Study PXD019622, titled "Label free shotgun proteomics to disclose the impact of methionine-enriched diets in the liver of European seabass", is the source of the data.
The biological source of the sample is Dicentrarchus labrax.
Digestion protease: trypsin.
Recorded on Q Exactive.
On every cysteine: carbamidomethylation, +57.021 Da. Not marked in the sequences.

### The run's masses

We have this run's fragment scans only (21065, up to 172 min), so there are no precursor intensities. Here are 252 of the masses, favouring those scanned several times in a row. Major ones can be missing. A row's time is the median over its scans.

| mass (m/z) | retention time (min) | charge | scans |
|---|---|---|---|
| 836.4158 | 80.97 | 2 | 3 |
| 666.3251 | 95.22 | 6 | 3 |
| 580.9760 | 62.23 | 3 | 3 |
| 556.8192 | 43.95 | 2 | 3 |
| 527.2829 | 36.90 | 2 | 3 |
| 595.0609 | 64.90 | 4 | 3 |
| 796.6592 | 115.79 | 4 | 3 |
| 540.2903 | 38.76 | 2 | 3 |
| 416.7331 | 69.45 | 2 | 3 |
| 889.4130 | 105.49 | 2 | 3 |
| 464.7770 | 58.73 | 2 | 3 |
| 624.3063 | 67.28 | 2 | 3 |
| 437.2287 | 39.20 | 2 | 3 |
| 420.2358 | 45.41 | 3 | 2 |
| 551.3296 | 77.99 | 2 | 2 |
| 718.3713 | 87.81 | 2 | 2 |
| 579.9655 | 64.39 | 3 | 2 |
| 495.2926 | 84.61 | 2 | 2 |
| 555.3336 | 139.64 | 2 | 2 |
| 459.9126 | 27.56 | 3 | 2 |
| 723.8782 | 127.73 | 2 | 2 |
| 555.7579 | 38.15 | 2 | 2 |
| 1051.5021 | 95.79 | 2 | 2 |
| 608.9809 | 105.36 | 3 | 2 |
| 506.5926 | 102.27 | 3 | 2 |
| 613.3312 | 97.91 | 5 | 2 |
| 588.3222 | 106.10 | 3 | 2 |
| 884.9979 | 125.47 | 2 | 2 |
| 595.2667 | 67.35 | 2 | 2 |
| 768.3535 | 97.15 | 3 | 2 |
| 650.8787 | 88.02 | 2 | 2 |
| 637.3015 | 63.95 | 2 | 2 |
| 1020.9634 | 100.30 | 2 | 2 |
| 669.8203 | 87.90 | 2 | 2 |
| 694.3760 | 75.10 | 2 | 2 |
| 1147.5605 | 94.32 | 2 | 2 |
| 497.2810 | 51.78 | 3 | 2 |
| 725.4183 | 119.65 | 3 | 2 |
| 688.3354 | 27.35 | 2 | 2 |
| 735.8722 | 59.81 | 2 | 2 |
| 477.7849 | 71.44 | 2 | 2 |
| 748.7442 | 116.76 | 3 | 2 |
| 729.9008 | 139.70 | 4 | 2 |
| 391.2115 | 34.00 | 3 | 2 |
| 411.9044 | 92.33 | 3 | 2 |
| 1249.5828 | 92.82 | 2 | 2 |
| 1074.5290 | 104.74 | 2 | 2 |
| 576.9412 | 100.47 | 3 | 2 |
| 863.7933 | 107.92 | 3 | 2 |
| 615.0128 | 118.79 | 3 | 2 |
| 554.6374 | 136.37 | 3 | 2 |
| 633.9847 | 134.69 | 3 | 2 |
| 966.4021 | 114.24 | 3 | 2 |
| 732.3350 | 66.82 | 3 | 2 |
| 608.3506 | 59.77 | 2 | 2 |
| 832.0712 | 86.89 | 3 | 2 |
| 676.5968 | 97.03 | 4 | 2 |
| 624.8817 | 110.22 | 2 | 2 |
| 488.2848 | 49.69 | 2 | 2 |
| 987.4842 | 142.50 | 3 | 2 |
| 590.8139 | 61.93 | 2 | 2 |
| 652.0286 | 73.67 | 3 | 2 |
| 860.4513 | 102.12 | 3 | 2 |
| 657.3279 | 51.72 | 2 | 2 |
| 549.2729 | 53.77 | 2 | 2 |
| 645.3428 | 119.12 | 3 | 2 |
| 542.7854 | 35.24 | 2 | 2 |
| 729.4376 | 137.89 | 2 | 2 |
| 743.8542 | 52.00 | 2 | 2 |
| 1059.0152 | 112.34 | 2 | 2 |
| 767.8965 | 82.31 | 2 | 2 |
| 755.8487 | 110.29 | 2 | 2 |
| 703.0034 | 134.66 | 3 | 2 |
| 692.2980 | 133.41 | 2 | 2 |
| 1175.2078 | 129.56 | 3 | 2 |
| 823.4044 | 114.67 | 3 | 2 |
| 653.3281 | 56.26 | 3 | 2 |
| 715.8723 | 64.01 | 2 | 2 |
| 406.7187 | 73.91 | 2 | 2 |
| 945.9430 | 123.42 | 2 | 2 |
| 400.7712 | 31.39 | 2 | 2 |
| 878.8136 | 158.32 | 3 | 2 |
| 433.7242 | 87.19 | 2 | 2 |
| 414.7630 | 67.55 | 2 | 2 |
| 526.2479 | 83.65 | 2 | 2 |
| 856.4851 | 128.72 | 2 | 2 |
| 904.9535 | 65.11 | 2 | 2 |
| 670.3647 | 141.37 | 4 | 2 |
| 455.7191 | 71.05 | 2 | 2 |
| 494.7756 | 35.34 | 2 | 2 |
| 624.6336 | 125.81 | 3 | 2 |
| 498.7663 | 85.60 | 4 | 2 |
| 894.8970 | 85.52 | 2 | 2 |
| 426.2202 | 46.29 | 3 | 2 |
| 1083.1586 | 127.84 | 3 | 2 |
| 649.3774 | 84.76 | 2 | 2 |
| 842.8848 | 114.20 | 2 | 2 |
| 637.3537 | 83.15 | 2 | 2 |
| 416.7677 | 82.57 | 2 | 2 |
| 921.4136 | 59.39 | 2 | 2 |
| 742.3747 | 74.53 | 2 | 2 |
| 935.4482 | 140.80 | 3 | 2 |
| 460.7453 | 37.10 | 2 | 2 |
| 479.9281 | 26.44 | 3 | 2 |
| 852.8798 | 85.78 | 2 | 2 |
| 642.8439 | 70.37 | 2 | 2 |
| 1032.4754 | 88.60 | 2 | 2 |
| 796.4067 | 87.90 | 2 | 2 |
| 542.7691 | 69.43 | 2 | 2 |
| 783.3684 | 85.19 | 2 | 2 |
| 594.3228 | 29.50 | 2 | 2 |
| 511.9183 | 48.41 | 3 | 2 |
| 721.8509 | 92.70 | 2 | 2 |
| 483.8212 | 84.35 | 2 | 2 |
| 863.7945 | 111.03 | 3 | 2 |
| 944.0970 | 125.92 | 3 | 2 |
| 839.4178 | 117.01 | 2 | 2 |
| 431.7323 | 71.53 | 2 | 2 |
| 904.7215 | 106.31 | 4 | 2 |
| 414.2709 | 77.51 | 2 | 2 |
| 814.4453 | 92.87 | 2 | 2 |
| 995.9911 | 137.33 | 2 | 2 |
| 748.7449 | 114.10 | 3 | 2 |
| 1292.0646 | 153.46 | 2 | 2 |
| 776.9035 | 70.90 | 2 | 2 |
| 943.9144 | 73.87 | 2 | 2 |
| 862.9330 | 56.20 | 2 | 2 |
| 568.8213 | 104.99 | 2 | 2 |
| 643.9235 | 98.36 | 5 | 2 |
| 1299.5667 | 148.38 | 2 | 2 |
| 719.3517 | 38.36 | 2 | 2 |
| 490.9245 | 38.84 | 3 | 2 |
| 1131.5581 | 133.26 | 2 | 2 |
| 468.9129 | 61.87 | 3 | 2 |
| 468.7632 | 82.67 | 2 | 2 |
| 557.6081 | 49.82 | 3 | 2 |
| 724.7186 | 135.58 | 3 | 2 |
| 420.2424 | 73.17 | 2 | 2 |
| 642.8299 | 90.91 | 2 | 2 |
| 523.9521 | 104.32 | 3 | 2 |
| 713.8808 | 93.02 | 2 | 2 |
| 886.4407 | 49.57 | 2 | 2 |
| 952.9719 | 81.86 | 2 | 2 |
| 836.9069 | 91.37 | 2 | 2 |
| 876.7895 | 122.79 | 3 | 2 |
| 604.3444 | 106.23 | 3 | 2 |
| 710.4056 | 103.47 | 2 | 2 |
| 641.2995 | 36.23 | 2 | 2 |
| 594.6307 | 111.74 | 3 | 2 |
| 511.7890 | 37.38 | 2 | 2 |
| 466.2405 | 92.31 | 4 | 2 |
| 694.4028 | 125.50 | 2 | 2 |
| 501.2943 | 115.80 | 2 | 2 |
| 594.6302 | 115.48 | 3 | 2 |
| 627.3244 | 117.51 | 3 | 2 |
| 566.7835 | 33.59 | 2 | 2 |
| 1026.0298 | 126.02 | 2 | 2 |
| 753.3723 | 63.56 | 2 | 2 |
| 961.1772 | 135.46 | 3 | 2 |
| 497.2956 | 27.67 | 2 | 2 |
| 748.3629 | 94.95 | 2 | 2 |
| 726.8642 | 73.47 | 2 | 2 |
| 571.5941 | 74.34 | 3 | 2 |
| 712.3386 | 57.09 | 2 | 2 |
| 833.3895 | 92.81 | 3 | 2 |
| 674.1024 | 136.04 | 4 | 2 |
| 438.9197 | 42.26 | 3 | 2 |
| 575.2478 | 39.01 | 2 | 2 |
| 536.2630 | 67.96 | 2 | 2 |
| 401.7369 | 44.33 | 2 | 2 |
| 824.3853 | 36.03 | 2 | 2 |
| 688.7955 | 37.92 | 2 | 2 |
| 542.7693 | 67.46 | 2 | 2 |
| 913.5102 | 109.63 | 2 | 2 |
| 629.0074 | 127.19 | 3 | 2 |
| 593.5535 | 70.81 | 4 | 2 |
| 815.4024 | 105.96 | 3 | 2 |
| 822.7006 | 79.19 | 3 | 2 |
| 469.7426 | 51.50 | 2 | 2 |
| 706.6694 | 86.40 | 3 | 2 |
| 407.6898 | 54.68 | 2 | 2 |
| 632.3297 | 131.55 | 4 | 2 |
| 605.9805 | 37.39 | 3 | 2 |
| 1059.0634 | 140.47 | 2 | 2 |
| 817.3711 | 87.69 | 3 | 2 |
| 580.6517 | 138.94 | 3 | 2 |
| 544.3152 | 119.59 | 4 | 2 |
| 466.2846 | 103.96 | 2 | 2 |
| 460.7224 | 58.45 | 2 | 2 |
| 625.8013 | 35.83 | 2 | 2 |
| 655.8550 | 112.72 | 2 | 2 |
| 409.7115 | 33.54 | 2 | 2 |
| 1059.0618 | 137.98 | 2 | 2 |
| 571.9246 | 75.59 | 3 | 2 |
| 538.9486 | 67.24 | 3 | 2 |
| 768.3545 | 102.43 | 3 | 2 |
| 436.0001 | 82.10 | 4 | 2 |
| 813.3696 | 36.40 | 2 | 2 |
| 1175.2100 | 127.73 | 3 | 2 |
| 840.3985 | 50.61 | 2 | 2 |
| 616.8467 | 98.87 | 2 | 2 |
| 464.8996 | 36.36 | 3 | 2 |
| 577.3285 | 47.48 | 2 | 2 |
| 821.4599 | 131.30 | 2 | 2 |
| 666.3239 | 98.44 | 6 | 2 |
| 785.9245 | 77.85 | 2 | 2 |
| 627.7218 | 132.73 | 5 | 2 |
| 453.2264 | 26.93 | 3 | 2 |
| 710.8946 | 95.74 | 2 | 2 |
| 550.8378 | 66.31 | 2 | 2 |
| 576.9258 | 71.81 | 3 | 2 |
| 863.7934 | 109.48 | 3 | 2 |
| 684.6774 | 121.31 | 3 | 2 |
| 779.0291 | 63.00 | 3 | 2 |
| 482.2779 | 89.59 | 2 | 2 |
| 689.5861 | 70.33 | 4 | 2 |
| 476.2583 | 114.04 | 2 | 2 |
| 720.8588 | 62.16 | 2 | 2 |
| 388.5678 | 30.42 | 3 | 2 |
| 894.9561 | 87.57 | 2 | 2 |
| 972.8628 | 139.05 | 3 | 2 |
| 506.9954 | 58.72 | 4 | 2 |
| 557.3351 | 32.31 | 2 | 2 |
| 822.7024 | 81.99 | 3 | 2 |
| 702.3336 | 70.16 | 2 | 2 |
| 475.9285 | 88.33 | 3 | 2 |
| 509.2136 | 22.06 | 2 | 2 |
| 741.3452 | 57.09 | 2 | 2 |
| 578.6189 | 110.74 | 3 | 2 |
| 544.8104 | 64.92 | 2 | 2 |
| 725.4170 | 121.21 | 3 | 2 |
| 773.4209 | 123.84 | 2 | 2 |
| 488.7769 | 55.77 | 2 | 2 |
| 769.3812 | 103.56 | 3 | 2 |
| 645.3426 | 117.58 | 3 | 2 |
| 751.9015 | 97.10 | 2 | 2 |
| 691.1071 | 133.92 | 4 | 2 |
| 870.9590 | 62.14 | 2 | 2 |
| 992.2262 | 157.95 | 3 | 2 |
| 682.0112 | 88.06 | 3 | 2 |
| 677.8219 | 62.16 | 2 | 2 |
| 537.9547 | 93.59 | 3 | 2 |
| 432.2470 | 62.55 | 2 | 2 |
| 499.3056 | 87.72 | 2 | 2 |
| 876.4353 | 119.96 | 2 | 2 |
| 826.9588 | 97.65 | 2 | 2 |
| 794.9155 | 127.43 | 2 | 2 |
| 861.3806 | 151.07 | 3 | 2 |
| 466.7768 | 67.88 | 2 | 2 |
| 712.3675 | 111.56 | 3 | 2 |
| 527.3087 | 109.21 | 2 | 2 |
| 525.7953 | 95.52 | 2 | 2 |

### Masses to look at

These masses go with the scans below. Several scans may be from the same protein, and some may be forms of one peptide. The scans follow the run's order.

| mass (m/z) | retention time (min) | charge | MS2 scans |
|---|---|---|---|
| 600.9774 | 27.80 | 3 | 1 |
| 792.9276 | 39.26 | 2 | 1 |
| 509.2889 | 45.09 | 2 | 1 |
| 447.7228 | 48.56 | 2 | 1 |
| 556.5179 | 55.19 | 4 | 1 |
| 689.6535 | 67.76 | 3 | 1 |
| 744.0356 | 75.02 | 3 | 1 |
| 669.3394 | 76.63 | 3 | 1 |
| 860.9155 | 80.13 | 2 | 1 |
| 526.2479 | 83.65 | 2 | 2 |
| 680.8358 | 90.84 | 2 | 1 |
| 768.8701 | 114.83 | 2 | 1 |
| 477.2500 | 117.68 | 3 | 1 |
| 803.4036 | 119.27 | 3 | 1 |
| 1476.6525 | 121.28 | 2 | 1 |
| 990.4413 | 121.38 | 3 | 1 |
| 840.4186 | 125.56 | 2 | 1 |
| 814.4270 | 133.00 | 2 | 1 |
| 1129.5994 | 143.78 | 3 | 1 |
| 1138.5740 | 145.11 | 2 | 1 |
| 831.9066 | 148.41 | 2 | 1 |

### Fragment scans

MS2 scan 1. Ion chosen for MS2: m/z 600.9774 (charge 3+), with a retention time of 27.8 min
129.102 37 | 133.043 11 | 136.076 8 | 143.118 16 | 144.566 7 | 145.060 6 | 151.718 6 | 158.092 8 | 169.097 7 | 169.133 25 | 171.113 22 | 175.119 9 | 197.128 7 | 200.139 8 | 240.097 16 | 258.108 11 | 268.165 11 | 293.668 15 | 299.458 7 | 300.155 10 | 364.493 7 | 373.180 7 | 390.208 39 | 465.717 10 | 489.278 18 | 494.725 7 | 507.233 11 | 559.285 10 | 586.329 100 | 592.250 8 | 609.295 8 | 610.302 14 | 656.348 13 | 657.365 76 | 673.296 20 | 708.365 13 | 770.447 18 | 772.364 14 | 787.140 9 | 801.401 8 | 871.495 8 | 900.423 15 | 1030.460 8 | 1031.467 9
Marked peaks:
- C(cam) immonium, 133.043
- Y immonium, 136.076
- int VA-28, 143.118
- int GS, 145.060
- y1-17, 158.092
- int AP, 169.097
- int PV-28, 169.133
- int VA, 171.113
- y1, 175.119
- int PV, 197.128
- int APV, 268.165
- y6^2, 293.668
- y4-17, 373.180
- y4, 390.208
- b7^2, 465.717
- y5, 489.278
- b8-18^2, 507.233
- y6, 586.329
- b5, 656.348
- y7, 657.365
- y8, 770.447
- y9, 871.495
- b8, 1031.467
Possible identities:
1. KYNIHCNTIAPVAGSR, confident

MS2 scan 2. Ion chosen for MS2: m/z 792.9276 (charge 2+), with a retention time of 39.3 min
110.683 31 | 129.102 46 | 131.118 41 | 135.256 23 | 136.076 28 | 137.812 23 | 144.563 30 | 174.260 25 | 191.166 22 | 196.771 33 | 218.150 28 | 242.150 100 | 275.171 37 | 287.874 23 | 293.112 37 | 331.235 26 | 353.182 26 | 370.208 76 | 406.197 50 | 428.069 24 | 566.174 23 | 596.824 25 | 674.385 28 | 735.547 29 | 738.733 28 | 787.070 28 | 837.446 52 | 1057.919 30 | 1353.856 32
Marked peaks:
- y1-18, 129.102
- Y immonium, 136.076
- y2, 218.150
- b2, 242.150
- y3, 331.235
- b3-17, 353.182
- b3, 370.208
- y6, 674.385
- y7, 837.446
Possible identities:
1. LQQIQHYTNQLAK, confident

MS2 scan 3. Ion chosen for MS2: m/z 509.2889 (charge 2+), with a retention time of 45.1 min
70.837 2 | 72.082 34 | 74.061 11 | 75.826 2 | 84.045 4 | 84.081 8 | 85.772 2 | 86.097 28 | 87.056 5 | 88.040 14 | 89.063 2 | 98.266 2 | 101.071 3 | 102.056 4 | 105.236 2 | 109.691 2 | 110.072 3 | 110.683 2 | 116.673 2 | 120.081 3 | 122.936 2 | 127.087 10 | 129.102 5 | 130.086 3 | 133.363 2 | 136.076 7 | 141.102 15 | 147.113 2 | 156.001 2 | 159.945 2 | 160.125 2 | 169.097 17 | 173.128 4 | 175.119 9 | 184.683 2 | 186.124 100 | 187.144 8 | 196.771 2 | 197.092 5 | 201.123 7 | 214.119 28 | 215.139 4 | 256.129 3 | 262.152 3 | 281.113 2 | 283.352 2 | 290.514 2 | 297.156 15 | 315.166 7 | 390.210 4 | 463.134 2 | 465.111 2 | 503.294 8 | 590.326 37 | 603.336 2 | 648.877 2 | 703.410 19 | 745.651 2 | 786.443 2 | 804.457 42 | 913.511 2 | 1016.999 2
Marked peaks:
- V immonium, 72.082
- T immonium, 74.061
- Q-17 immonium, 84.045
- L/I immonium, 86.097
- a1, 87.056
- Q immonium, 101.071
- int VT-28, 173.128
- y1, 175.119
- a2, 186.124
- int TI-28, 187.144
- b2-17, 197.092
- int VT, 201.123
- b2, 214.119
- int TI, 215.139
- y2, 262.152
- b3-18, 297.156
- b3, 315.166
- y3, 390.210
- y4, 503.294
- y5, 590.326
- y6, 703.410
- y7-18, 786.443
- y7, 804.457
Possible identities:
1. NVTISLQSR, confident

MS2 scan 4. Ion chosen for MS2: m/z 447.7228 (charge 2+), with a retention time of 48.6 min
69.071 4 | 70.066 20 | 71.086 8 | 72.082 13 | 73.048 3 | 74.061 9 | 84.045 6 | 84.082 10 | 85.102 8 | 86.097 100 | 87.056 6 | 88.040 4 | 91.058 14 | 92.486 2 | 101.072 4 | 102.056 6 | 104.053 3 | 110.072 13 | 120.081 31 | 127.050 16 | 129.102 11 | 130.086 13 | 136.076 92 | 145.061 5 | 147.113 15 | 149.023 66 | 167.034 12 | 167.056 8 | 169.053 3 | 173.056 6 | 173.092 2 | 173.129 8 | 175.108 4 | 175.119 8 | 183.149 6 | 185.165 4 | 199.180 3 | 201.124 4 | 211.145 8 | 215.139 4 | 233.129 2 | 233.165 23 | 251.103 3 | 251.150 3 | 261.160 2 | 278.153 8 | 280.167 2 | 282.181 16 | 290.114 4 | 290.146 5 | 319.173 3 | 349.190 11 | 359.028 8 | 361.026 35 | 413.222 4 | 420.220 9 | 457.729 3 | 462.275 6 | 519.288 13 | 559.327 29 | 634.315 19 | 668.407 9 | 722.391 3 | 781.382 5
Marked peaks:
- P immonium, 70.066
- K-17 immonium, 84.082
- L/I immonium, 86.097
- D immonium, 88.040
- M immonium, 104.053
- y1-18, 129.102
- y1-17, 130.086
- Y immonium, 136.076
- a2, 145.061
- y1, 147.113
- b2, 173.056
- y2, 278.153
- y5^2, 280.167
- int PLA, 282.181
- y3, 349.190
- int PLAM, 413.222
- y4, 462.275
- y5, 559.327
- y6, 722.391
Possible identities:
1. GDYPLAMK, confident

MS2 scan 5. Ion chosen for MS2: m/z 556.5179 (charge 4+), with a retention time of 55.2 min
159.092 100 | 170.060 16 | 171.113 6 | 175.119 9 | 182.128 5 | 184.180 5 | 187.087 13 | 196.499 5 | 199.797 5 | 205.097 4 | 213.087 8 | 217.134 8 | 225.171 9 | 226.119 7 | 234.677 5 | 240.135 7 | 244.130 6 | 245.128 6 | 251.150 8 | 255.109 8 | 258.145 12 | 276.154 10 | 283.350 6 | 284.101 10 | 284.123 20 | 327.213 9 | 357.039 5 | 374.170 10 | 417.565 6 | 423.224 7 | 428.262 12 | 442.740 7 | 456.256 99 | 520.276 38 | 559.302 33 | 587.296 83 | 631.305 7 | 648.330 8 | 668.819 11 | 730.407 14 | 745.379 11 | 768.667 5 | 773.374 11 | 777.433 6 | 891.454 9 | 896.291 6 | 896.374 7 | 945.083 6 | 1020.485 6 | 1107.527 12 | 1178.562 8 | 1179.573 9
Marked peaks:
- W immonium, 159.092
- int LG, 171.113
- int PF-28, 217.134
- int QP, 226.119
- int DK, 244.130
- int PF, 245.128
- y2-18, 258.145
- y2, 276.154
- b3, 327.213
- int PFE, 374.170
- y3, 423.224
- a4, 428.262
- b4, 456.256
- y4, 520.276
- a5, 559.302
- b5, 587.296
- y5-17, 631.305
- y5, 648.330
- y12^2, 668.819
- a6, 745.379
- b6, 773.374
- y7, 891.454
- y8, 1020.485
- y9, 1107.527
- y10, 1178.562
- y10 iso1, 1179.573
Possible identities:
1. RLGEMWNGTASEDKQPFEK, confident

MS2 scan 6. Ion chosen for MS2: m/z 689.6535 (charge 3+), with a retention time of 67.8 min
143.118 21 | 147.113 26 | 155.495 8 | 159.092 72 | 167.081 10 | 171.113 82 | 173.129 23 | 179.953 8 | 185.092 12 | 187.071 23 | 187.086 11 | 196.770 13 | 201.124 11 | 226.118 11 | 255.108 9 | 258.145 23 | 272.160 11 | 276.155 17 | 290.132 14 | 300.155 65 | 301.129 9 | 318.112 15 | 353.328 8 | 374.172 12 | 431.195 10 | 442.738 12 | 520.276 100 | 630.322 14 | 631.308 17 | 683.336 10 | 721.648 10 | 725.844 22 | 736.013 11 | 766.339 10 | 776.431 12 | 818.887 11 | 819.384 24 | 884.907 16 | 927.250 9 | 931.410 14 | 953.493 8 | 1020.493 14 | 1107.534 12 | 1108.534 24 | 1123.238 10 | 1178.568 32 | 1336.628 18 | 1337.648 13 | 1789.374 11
Compared with scan 5, the neutral mass is about 156.10 Da lighter. Recurring here: scan 5's y2, y4, y8, y9 and y10. Shifted by that mass: scan 5's b3 to 171.113 (b2 here), b4 to 300.155 (b3 here), b5 to 431.195 (b4 here).
Marked peaks:
- a2, 143.118
- y1, 147.113
- W immonium, 159.092
- b2, 171.113
- int GE, 187.071
- int QP, 226.118
- y2-18, 258.145
- a3, 272.160
- y2, 276.155
- b3, 300.155
- int WN, 301.129
- int GEM, 318.112
- int PFE, 374.172
- b4, 431.195
- y4, 520.276
- y5-18, 630.322
- y5-17, 631.308
- y13^2, 725.844
- y6, 776.431
- y14^2, 818.887
- y8, 1020.493
- y9, 1107.534
- y10, 1178.568
- y12, 1336.628
Possible identities:
1. LGEMWNGTASEDKQPFEK, confident

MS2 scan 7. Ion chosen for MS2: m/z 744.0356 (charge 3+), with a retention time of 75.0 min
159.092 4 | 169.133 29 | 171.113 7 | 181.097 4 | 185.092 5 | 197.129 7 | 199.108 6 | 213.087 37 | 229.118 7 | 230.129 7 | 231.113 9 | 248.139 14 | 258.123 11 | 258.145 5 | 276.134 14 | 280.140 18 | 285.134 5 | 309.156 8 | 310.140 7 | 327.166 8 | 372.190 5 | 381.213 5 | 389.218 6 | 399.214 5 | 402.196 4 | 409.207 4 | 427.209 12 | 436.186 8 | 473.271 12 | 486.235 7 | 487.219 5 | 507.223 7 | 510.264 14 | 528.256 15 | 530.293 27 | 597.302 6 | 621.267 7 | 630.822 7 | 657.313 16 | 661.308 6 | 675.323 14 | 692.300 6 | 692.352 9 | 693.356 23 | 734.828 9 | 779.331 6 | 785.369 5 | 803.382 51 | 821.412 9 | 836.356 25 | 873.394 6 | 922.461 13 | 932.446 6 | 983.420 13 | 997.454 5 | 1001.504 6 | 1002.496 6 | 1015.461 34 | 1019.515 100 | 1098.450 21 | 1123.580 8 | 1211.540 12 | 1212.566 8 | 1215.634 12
Marked peaks:
- int PV-28, 169.133
- int PT-28, 171.113
- int PT-18, 181.097
- int PD-28, 185.092
- int PV, 197.129
- int PT, 199.108
- int PD, 213.087
- int FQ-28, 248.139
- y2-17, 258.145
- int FQ, 276.134
- b3, 280.140
- int HF, 285.134
- int PTQ-18, 309.156
- int PDP, 310.140
- int PTQ, 327.166
- a4, 399.214
- b7^2, 402.196
- int PDPV, 409.207
- b4, 427.209
- y4, 473.271
- y9^2, 510.264
- b5, 528.256
- y5, 530.293
- b6-18, 657.313
- b6, 675.323
- y6, 693.356
- b7-18, 785.369
- b7, 803.382
- y7, 821.412
- y8, 922.461
- b9-18, 997.454
- y9-18, 1001.504
- y9-17, 1002.496
- b9, 1015.461
- y9, 1019.515
- y11, 1215.634
Possible identities:
1. AAHFTFQPDPVPTQYGPTQK, confident

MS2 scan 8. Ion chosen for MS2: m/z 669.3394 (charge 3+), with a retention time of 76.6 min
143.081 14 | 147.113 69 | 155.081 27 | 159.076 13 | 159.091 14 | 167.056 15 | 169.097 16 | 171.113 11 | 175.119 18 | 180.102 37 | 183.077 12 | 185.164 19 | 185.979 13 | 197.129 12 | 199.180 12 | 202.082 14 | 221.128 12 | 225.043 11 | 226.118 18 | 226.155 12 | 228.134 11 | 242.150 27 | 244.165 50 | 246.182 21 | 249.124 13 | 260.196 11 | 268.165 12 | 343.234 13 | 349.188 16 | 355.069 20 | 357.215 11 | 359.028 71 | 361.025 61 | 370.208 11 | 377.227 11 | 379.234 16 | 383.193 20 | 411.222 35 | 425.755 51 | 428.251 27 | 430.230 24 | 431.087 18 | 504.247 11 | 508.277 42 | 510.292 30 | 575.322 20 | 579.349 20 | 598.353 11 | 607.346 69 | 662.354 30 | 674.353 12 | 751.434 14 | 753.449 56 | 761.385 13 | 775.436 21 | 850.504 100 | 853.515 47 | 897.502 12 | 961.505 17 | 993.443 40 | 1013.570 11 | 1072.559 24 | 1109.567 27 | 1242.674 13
Marked peaks:
- y1, 147.113
- b2, 202.082
- y2-18, 226.155
- y2, 244.165
- y3, 343.234
- y7^2, 377.227
- int PPAL, 379.234
- int PALE, 411.222
- y8^2, 425.755
- int PSTFA, 504.247
- int PPALE, 508.277
- int PALEV, 510.292
- int PPALEV, 607.346
- y7, 753.449
- y8, 850.504
- b9, 993.443
- y9, 1013.570
Possible identities:
1. SNCKPSTFAYPPALEVPK, probable

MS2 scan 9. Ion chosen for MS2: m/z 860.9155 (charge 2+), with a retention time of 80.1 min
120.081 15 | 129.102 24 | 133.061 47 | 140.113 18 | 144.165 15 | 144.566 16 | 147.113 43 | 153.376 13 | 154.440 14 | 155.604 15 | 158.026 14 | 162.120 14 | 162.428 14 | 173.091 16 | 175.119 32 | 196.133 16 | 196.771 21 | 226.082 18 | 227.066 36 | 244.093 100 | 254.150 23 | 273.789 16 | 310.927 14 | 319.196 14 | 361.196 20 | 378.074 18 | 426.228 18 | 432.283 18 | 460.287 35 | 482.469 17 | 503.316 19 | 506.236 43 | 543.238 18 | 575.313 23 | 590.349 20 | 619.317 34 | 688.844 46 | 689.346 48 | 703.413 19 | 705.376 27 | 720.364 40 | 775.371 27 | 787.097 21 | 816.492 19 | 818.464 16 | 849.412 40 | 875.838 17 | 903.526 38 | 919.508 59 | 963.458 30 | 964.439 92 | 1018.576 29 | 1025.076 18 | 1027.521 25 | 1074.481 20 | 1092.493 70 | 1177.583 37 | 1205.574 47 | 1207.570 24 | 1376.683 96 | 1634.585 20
Marked peaks:
- y1-18, 129.102
- y1, 147.113
- b2-18, 226.082
- b2-17, 227.066
- b2, 244.093
- y3, 319.196
- y4, 432.283
- y5, 503.316
- y6, 590.349
- y13^2, 688.844
- y13^2 iso1, 689.346
- y7, 705.376
- y8, 818.464
- y9, 919.508
- y10, 1018.576
- y13, 1376.683
Possible identities:
1. DQTDDQVTIDSALATK, confident

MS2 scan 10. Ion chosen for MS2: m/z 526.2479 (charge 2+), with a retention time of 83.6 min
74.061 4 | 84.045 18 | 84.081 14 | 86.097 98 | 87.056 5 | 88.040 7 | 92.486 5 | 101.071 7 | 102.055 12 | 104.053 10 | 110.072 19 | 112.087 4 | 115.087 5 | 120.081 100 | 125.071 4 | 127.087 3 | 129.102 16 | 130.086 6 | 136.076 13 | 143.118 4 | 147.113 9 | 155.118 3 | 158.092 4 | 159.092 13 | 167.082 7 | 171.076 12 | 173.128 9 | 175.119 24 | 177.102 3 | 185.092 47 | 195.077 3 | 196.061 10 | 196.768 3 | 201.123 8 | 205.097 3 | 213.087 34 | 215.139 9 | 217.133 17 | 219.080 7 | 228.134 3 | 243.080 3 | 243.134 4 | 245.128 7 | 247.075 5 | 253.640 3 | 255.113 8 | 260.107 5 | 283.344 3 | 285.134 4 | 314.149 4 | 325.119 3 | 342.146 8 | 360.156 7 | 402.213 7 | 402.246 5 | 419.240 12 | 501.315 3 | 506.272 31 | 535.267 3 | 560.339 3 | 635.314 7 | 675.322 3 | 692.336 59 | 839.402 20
Marked peaks:
- E-18 immonium, 84.045
- a1, 88.040
- E immonium, 102.055
- R-17 immonium, 112.087
- F immonium, 120.081
- y1-17, 158.092
- y1, 175.119
- int FG-28, 177.102
- a2, 185.092
- b2-18, 195.077
- int FG, 205.097
- b2, 213.087
- y4-17^2, 245.128
- y4^2, 253.640
- b3-18, 342.146
- b3, 360.156
- y3-17, 402.213
- y3, 419.240
- y4, 506.272
- y5, 635.314
- y6, 692.336
- y7, 839.402
Possible identities:
1. DPFGESPFR, confident

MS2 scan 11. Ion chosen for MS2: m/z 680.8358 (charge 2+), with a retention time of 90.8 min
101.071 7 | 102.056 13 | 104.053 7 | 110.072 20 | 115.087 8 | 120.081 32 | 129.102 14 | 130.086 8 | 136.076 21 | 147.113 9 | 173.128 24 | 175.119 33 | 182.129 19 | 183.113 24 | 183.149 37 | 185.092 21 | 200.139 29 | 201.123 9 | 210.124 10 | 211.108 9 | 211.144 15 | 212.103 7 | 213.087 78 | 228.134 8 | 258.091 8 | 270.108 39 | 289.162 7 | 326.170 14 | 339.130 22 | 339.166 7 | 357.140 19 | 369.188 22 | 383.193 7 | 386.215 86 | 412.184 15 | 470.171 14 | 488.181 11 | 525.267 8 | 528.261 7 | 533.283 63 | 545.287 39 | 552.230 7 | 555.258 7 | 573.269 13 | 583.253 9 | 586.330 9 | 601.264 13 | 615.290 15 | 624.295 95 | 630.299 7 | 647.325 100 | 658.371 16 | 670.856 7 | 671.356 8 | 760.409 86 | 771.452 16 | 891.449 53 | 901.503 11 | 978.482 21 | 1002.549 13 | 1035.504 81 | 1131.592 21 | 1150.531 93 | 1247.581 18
Marked peaks:
- M immonium, 104.053
- F immonium, 120.081
- y1, 175.119
- a2, 183.149
- int PD-28, 185.092
- int LN-28, 200.139
- b2, 211.144
- int PN, 212.103
- int PD, 213.087
- int LN, 228.134
- int PDG, 270.108
- y2, 289.162
- b3, 326.170
- int PDGS, 357.140
- y3-17, 369.188
- b4, 383.193
- y3, 386.215
- int PDGSM, 488.181
- y4, 533.283
- a6, 573.269
- b6-18, 583.253
- b6, 601.264
- y11-18^2, 615.290
- y11^2, 624.295
- y5-17, 630.299
- y5, 647.325
- y6, 760.409
- y7, 891.449
- y8, 978.482
- y9, 1035.504
- y10, 1150.531
- y11, 1247.581
Possible identities:
1. LPDGSMLNFPNR, confident

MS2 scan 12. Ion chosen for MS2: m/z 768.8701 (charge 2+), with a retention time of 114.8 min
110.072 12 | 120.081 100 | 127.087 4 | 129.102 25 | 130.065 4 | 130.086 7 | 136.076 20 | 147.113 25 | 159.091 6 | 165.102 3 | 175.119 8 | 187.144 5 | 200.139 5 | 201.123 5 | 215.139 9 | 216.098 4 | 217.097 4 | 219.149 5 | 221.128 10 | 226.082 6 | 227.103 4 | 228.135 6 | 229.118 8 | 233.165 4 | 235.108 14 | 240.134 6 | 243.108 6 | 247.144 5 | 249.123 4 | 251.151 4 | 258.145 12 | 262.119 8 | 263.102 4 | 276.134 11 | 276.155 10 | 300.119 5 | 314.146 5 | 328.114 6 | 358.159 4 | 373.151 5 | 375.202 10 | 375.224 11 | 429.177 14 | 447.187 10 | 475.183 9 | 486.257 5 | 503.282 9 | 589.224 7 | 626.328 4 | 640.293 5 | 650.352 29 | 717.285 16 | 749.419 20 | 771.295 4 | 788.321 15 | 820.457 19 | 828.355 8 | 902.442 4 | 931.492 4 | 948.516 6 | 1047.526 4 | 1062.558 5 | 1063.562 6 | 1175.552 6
Marked peaks:
- F immonium, 120.081
- y1-18, 129.102
- y1-17, 130.086
- y1, 147.113
- int QV-28, 200.139
- int VE-28, 201.123
- int VF-28, 219.149
- int TF-28, 221.128
- int QV, 228.135
- int VE, 229.118
- int NQ, 243.108
- int VF, 247.144
- int TF, 249.123
- y2-18, 258.145
- int FN, 262.119
- int FQ, 276.134
- y2, 276.155
- a3, 300.119
- int NQA, 314.146
- b3, 328.114
- int VFQ, 375.202
- y3, 375.224
- a4, 447.187
- b4, 475.183
- y4-17, 486.257
- y4, 503.282
- b5, 589.224
- y5, 650.352
- b6, 717.285
- y6, 749.419
- b7-17, 771.295
- b7, 788.321
- y7, 820.457
- y8-17, 931.492
- y8, 948.516
- y9, 1062.558
- y9 iso1, 1063.562
Possible identities:
1. [Gln->pyro-Glu]-QDTFNQAVFQVEK, confident

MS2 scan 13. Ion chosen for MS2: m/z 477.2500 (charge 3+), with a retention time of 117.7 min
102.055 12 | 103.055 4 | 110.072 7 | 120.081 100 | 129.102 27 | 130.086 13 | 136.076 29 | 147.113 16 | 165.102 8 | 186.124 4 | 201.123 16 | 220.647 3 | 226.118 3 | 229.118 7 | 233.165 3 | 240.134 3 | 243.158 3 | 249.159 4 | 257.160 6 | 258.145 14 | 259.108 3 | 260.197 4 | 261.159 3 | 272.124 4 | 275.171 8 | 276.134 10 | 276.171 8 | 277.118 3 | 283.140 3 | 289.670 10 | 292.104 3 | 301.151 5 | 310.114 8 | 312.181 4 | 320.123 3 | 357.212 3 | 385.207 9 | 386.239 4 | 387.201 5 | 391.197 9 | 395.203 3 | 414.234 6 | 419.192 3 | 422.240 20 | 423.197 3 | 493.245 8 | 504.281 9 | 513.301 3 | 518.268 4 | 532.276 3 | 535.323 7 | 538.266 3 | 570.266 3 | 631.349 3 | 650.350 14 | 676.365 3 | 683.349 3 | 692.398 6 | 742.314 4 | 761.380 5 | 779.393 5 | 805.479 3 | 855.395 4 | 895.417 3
Marked peaks:
- E immonium, 102.055
- F immonium, 120.081
- y1-18, 129.102
- y1-17, 130.086
- y1, 147.113
- int DI-28, 201.123
- int DI, 229.118
- int IF-28, 233.165
- y2-18, 257.160
- y2-17, 258.145
- int FE-18, 259.108
- int IF, 261.159
- y2, 275.171
- int FQ, 276.134
- b2, 276.171
- int FE, 277.118
- int KDI, 357.212
- b3, 391.197
- y3, 422.240
- b4, 504.281
- y4, 535.323
- y5, 650.350
- y6-18, 761.380
- y6, 779.393
- b7, 895.417
Possible identities:
1. FKDIFEDIFQK, confident

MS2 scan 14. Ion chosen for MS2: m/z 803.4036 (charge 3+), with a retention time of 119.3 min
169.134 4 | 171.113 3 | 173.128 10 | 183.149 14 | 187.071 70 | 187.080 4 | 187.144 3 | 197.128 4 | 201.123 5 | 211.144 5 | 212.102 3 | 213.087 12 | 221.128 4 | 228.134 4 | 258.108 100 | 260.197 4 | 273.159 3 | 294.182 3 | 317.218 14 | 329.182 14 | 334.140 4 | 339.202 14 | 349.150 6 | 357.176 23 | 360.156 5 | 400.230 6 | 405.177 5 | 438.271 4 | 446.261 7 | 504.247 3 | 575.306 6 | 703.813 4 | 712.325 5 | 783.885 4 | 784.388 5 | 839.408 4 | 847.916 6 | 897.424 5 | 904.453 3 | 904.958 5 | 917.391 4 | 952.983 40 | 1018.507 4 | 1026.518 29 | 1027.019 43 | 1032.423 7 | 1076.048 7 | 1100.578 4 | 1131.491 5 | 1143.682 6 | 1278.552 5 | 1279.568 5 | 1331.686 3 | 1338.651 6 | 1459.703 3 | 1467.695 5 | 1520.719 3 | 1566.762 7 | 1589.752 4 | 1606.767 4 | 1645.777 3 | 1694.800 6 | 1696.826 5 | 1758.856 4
Marked peaks:
- int AV, 171.113
- int PI-28, 183.149
- b2, 187.071
- int PI, 211.144
- int QV, 228.134
- b3, 258.108
- y2, 260.197
- y3, 317.218
- a4, 329.182
- int PIQ, 339.202
- b4, 357.176
- int PIQV, 438.271
- y4, 446.261
- b5, 504.247
- y5, 575.306
- y13^2, 783.885
- y13^2 iso1, 784.388
- y14-17^2, 839.408
- y14^2, 847.916
- y15^2, 904.453
- y15^2 iso1, 904.958
- y16^2, 952.983
- y17^2, 1026.518
- y17^2 iso1, 1027.019
- y18^2, 1076.048
- y11, 1338.651
- y12, 1467.695
- y13, 1566.762
Possible identities:
1. DAAVFPIQVEFTRETEEEGIK, confident

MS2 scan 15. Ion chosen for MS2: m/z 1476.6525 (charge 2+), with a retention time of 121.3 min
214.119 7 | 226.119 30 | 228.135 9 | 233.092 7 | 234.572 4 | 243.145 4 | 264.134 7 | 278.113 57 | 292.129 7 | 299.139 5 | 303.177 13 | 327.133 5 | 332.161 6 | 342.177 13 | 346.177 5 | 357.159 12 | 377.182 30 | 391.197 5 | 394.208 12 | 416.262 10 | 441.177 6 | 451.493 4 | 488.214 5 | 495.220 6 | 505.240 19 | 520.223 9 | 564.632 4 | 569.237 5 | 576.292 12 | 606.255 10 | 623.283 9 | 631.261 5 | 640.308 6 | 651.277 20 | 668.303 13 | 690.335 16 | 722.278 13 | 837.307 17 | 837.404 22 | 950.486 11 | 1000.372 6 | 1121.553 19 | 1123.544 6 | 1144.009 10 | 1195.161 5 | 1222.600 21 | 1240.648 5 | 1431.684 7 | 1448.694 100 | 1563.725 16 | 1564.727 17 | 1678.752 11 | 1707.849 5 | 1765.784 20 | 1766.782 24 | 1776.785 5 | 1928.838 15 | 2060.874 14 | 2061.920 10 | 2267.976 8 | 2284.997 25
Marked peaks:
- int NV, 214.119
- int PQ, 226.119
- int VQ, 228.135
- int QY-28, 264.134
- b2, 278.113
- int QY, 292.129
- y2, 303.177
- int NVQ, 342.177
- int PQM, 357.159
- b3, 377.182
- int VQY, 391.197
- y3, 416.262
- b4-17, 488.214
- b4, 505.240
- int YPQM, 520.223
- y4, 576.292
- a5, 640.308
- b5-17, 651.277
- b5, 668.303
- y5, 690.335
- int PQMYSD, 722.278
- y6, 837.404
- y7, 950.486
- y9, 1121.553
- y10, 1222.600
- y12, 1448.694
- y13, 1563.725
- y13 iso1, 1564.727
- y14, 1678.752
- y15, 1765.784
- y15 iso1, 1766.782
- y16, 1928.838
- y19-17, 2267.976
- y19, 2284.997
Possible identities:
1. YNVQYPQMYSDDPETGNIFNCIQR, confident

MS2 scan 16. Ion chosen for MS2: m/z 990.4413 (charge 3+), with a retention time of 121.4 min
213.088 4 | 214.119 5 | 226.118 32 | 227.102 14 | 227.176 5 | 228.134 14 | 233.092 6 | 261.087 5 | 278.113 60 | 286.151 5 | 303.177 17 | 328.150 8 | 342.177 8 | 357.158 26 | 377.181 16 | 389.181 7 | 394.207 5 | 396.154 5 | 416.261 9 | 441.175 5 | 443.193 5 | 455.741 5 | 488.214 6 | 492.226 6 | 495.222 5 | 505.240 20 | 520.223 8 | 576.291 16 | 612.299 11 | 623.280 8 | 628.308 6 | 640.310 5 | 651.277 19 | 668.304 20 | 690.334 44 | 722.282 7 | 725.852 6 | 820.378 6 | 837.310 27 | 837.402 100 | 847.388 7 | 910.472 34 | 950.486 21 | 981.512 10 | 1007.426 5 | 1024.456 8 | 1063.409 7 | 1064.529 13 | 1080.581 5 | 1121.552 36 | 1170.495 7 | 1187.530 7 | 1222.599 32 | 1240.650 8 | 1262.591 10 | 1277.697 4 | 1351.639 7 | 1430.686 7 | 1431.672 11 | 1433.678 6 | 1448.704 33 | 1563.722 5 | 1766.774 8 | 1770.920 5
Marked peaks:
- int DP, 213.088
- int NV, 214.119
- int PQ, 226.118
- int PE, 227.102
- int VQ, 228.134
- b2-17, 261.087
- b2, 278.113
- y2-17, 286.151
- y2, 303.177
- int PET, 328.150
- int NVQ, 342.177
- b3, 377.181
- int QYP, 389.181
- y3, 416.261
- b4-17, 488.214
- b4, 505.240
- y4, 576.291
- int PETGNI, 612.299
- a5, 640.310
- b5-17, 651.277
- b5, 668.304
- y5, 690.334
- y6-17, 820.378
- y6, 837.402
- y7, 950.486
- y8, 1064.529
- y9, 1121.552
- y10, 1222.599
- y11, 1351.639
- y12-18, 1430.686
- y12-17, 1431.672
- y12, 1448.704
- y13, 1563.722
Possible identities:
1. YNVQYPQM[Oxidation]YSDDPETGNIFNCIQR picked at isotope +1, probable

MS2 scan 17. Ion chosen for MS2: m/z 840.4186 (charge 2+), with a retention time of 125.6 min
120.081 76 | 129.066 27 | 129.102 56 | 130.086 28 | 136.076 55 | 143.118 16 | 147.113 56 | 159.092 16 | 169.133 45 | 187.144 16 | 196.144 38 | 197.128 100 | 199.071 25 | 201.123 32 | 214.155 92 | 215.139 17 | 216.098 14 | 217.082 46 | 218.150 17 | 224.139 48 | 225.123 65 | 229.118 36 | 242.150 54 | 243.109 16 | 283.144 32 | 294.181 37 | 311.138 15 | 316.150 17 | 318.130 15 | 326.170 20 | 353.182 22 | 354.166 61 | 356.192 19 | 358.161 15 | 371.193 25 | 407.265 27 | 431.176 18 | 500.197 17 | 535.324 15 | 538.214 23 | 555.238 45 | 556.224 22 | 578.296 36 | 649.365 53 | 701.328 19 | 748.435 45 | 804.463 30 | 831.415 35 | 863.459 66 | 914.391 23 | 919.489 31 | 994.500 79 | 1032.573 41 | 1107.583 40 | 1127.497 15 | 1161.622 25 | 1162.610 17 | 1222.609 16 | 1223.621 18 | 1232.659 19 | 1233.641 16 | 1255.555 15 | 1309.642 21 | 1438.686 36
Marked peaks:
- F immonium, 120.081
- y1-18, 129.102
- y1-17, 130.086
- y1, 147.113
- int ES-18, 199.071
- int DI-28, 201.123
- a2, 214.155
- int ES, 217.082
- b2-18, 224.139
- b2-17, 225.123
- int DI, 229.118
- b2, 242.150
- int NQ, 243.109
- y2, 294.181
- int SDI, 316.150
- b3-18, 353.182
- b3-17, 354.166
- int NQI, 356.192
- b3, 371.193
- y3, 407.265
- y4, 535.324
- b5-18, 555.238
- b5-17, 556.224
- y5, 649.365
- y6, 748.435
- prec-18^2, 831.415
- y7, 863.459
- b8-18, 914.391
- y8, 994.500
- y9, 1107.583
- b10-18, 1127.497
- y10, 1222.609
- y10 iso1, 1223.621
- b11-18, 1255.555
- y11, 1309.642
- y12, 1438.686
Possible identities:
1. QLESDIMDVNQIFK, confident

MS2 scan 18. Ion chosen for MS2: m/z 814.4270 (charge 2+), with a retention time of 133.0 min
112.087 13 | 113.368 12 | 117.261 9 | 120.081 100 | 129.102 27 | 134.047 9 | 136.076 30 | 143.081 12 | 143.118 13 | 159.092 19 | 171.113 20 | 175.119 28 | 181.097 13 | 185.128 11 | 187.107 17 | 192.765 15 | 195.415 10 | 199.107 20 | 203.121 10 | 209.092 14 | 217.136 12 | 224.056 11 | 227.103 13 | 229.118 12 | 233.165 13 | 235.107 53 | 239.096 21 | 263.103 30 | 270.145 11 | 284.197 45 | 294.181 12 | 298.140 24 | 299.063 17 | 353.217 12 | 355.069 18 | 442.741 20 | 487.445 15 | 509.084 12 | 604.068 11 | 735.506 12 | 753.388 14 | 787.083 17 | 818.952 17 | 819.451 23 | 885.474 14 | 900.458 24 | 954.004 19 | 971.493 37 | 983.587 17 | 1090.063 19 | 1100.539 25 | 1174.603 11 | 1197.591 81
Marked peaks:
- R-17 immonium, 112.087
- F immonium, 120.081
- Y immonium, 136.076
- a2, 143.118
- b2, 171.113
- y1, 175.119
- b3, 284.197
- int PEA, 298.140
- y6, 753.388
- y7, 900.458
- y8, 971.493
- y9, 1100.539
- y10, 1197.591
Possible identities:
1. LGLFPEAFSSIQYR, confident

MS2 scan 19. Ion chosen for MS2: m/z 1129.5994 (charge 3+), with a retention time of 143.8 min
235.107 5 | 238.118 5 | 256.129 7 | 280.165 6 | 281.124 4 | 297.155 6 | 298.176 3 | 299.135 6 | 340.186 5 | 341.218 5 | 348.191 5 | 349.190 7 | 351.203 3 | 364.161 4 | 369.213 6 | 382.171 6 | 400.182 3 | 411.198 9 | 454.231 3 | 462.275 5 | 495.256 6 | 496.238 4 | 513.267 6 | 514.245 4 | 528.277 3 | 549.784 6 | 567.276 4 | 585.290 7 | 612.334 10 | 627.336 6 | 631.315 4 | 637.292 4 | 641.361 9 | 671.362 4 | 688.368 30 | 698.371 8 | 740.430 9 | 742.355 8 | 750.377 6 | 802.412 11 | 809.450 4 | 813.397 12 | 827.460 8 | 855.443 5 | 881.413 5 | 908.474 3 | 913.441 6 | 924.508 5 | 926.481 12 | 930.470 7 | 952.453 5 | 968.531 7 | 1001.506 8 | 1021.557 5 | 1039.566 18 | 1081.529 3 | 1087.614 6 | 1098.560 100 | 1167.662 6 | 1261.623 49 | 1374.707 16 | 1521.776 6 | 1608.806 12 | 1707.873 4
Marked peaks: no assignments
Possible identities: no confident match

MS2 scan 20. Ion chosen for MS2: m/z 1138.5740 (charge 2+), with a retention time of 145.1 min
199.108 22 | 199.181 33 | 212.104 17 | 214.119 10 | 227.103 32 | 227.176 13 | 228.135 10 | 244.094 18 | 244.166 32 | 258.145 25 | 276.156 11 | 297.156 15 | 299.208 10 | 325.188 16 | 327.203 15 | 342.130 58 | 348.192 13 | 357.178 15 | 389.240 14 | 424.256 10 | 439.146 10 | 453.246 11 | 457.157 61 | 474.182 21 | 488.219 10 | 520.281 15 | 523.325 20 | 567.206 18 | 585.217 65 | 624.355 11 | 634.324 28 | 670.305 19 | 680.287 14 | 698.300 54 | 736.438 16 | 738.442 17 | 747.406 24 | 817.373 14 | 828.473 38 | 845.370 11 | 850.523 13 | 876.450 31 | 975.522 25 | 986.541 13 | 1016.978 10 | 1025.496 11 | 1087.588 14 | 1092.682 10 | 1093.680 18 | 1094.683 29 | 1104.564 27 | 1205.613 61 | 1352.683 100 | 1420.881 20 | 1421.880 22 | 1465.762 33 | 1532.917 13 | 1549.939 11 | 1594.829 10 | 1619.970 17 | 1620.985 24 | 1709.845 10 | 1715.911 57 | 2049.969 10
Marked peaks:
- a2, 199.181
- b2, 227.176
- y2-18, 258.145
- y2, 276.156
- int PED, 342.130
- int DQI, 357.178
- y3, 389.240
- int PEDD, 457.157
- int ELNM, 488.219
- y4, 520.281
- int PEDDQ, 585.217
- y5, 634.324
- int PEDDQI, 698.300
- y6, 747.406
- y7, 876.450
- y8, 975.522
- y17-17^2, 1016.978
- y17^2, 1025.496
- y9, 1104.564
- y10, 1205.613
- y11, 1352.683
- y12, 1465.762
- y17, 2049.969
Possible identities:
1. LIPEDDQIFTEVELNMLEK, confident

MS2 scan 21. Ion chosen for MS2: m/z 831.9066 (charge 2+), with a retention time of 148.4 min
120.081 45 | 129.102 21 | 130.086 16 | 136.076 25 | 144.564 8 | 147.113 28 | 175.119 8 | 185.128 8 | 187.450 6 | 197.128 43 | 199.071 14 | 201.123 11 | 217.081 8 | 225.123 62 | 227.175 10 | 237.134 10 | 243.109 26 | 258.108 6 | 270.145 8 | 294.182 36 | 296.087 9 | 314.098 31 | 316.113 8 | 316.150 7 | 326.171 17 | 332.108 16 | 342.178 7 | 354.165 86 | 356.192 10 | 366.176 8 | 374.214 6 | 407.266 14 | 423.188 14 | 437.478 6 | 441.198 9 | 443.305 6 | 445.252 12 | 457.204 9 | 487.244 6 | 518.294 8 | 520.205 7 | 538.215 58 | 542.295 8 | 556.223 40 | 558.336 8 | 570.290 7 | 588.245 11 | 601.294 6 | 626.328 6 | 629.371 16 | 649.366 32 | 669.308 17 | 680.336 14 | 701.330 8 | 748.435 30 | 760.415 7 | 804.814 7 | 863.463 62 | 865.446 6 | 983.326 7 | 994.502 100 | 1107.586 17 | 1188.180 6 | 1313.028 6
Relative to scan 17, the neutral mass is about 17.02 Da lighter. Shared peaks include that scan's y1, y2, y3, y5, y6, y7, y8 and y9. Moved by the same mass: that scan's b2 to 225.123, b3 to 354.165.
Marked peaks:
- F immonium, 120.081
- y1-18, 129.102
- y1-17, 130.086
- y1, 147.113
- a2, 197.128
- int ES-18, 199.071
- int ES, 217.081
- b2, 225.123
- int NQ, 243.109
- y2, 294.182
- int ESD-18, 314.098
- int SDI, 316.150
- a3, 326.171
- int ESD, 332.108
- int VNQ, 342.178
- b3, 354.165
- int NQI, 356.192
- y3, 407.266
- b4-18, 423.188
- b4, 441.198
- int DVNQ, 457.204
- y4-17, 518.294
- b5-18, 538.215
- b5, 556.223
- y5, 649.366
- b6, 669.308
- y6, 748.435
- y7, 863.463
- y8, 994.502
- y9, 1107.586
Possible identities:
1. [Gln->pyro-Glu]-QLESDIMDVNQIFK, confident

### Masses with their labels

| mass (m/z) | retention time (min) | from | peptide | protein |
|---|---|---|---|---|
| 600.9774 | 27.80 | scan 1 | KYNIHCNTIAPVAGSR | hsd17b4 |
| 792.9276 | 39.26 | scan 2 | LQQIQHYTNQLAK | Syntaxin-12 (A0A8P4KF72) |
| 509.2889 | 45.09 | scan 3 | NVTISLQSR | psmd1 |
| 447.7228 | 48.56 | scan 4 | GDYPLAMK | stip1 |
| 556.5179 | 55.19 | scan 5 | RLGEMWNGTASEDKQPFEK | HMG box domain-containing protein (A0A8P4JXV2) |
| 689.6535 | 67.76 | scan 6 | LGEMWNGTASEDKQPFEK | HMG box domain-containing protein (A0A8P4JXV2) |
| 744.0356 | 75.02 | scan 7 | AAHFTFQPDPVPTQYGPTQK | bckdhb |
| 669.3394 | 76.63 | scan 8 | SNCKPSTFAYPPALEVPK | psmd1 |
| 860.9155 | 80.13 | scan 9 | DQTDDQVTIDSALATK | a variant or close relative of Isocitrate dehydrogenase [NADP] (A0A8P4KP57) |
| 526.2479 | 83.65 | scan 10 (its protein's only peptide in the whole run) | DPFGESPFR | hspb8 (rests on one peptide) |
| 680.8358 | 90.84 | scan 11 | LPDGSMLNFPNR | lgals2b |
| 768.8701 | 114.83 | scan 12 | [Gln->pyro-Glu]-QDTFNQAVFQVEK | naglu |
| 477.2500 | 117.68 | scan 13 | FKDIFEDIFQK | a variant or close relative of Isocitrate dehydrogenase [NADP] (A0A8P4KP57) |
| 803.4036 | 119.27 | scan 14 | DAAVFPIQVEFTRETEEEGIK | hyou1 |
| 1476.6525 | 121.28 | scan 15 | YNVQYPQMYSDDPETGNIFNCIQR | mgst3a |
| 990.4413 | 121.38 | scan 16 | YNVQYPQM[Oxidation]YSDDPETGNIFNCIQR picked at isotope +1 | mgst3a |
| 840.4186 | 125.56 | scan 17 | QLESDIMDVNQIFK | Syntaxin-12 (A0A8P4KF72) |
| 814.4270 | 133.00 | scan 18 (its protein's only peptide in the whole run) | LGLFPEAFSSIQYR | zfyve1 (rests on one peptide) |
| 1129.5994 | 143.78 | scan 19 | not assigned | - |
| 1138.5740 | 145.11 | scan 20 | LIPEDDQIFTEVELNMLEK | hyou1 |
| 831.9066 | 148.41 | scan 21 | [Gln->pyro-Glu]-QLESDIMDVNQIFK | Syntaxin-12 (A0A8P4KF72) |

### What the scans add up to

- Scans 2, 17 and 21: 2 peptides of Syntaxin-12 (LOC127372022, A0A8P4KF72). These scans cover residues 211-223 and 338-351 of its 414 residues.
- Scans 3 and 8: 2 peptides of 26S proteasome non-ATPase regulatory subunit 1 (psmd1, A0A8P4KFW8). These scans cover residues 744-752 and 805-822 of its 977 residues.
- Scans 5 and 6: 2 peptides of HMG box domain-containing protein (LOC127363815, A0A8P4JXV2). These scans cover residues 127-145 of its 206 residues.
- Scans 9 and 13: 2 peptides of Isocitrate dehydrogenase [NADP] (LOC127351665, A0A8P4KP57) or of its close relatives.
- Scans 14 and 20: 2 peptides of Hypoxia up-regulated protein 1 (hyou1, A0A8C4DSY5). These scans cover residues 430-450 and 823-841 of its 986 residues.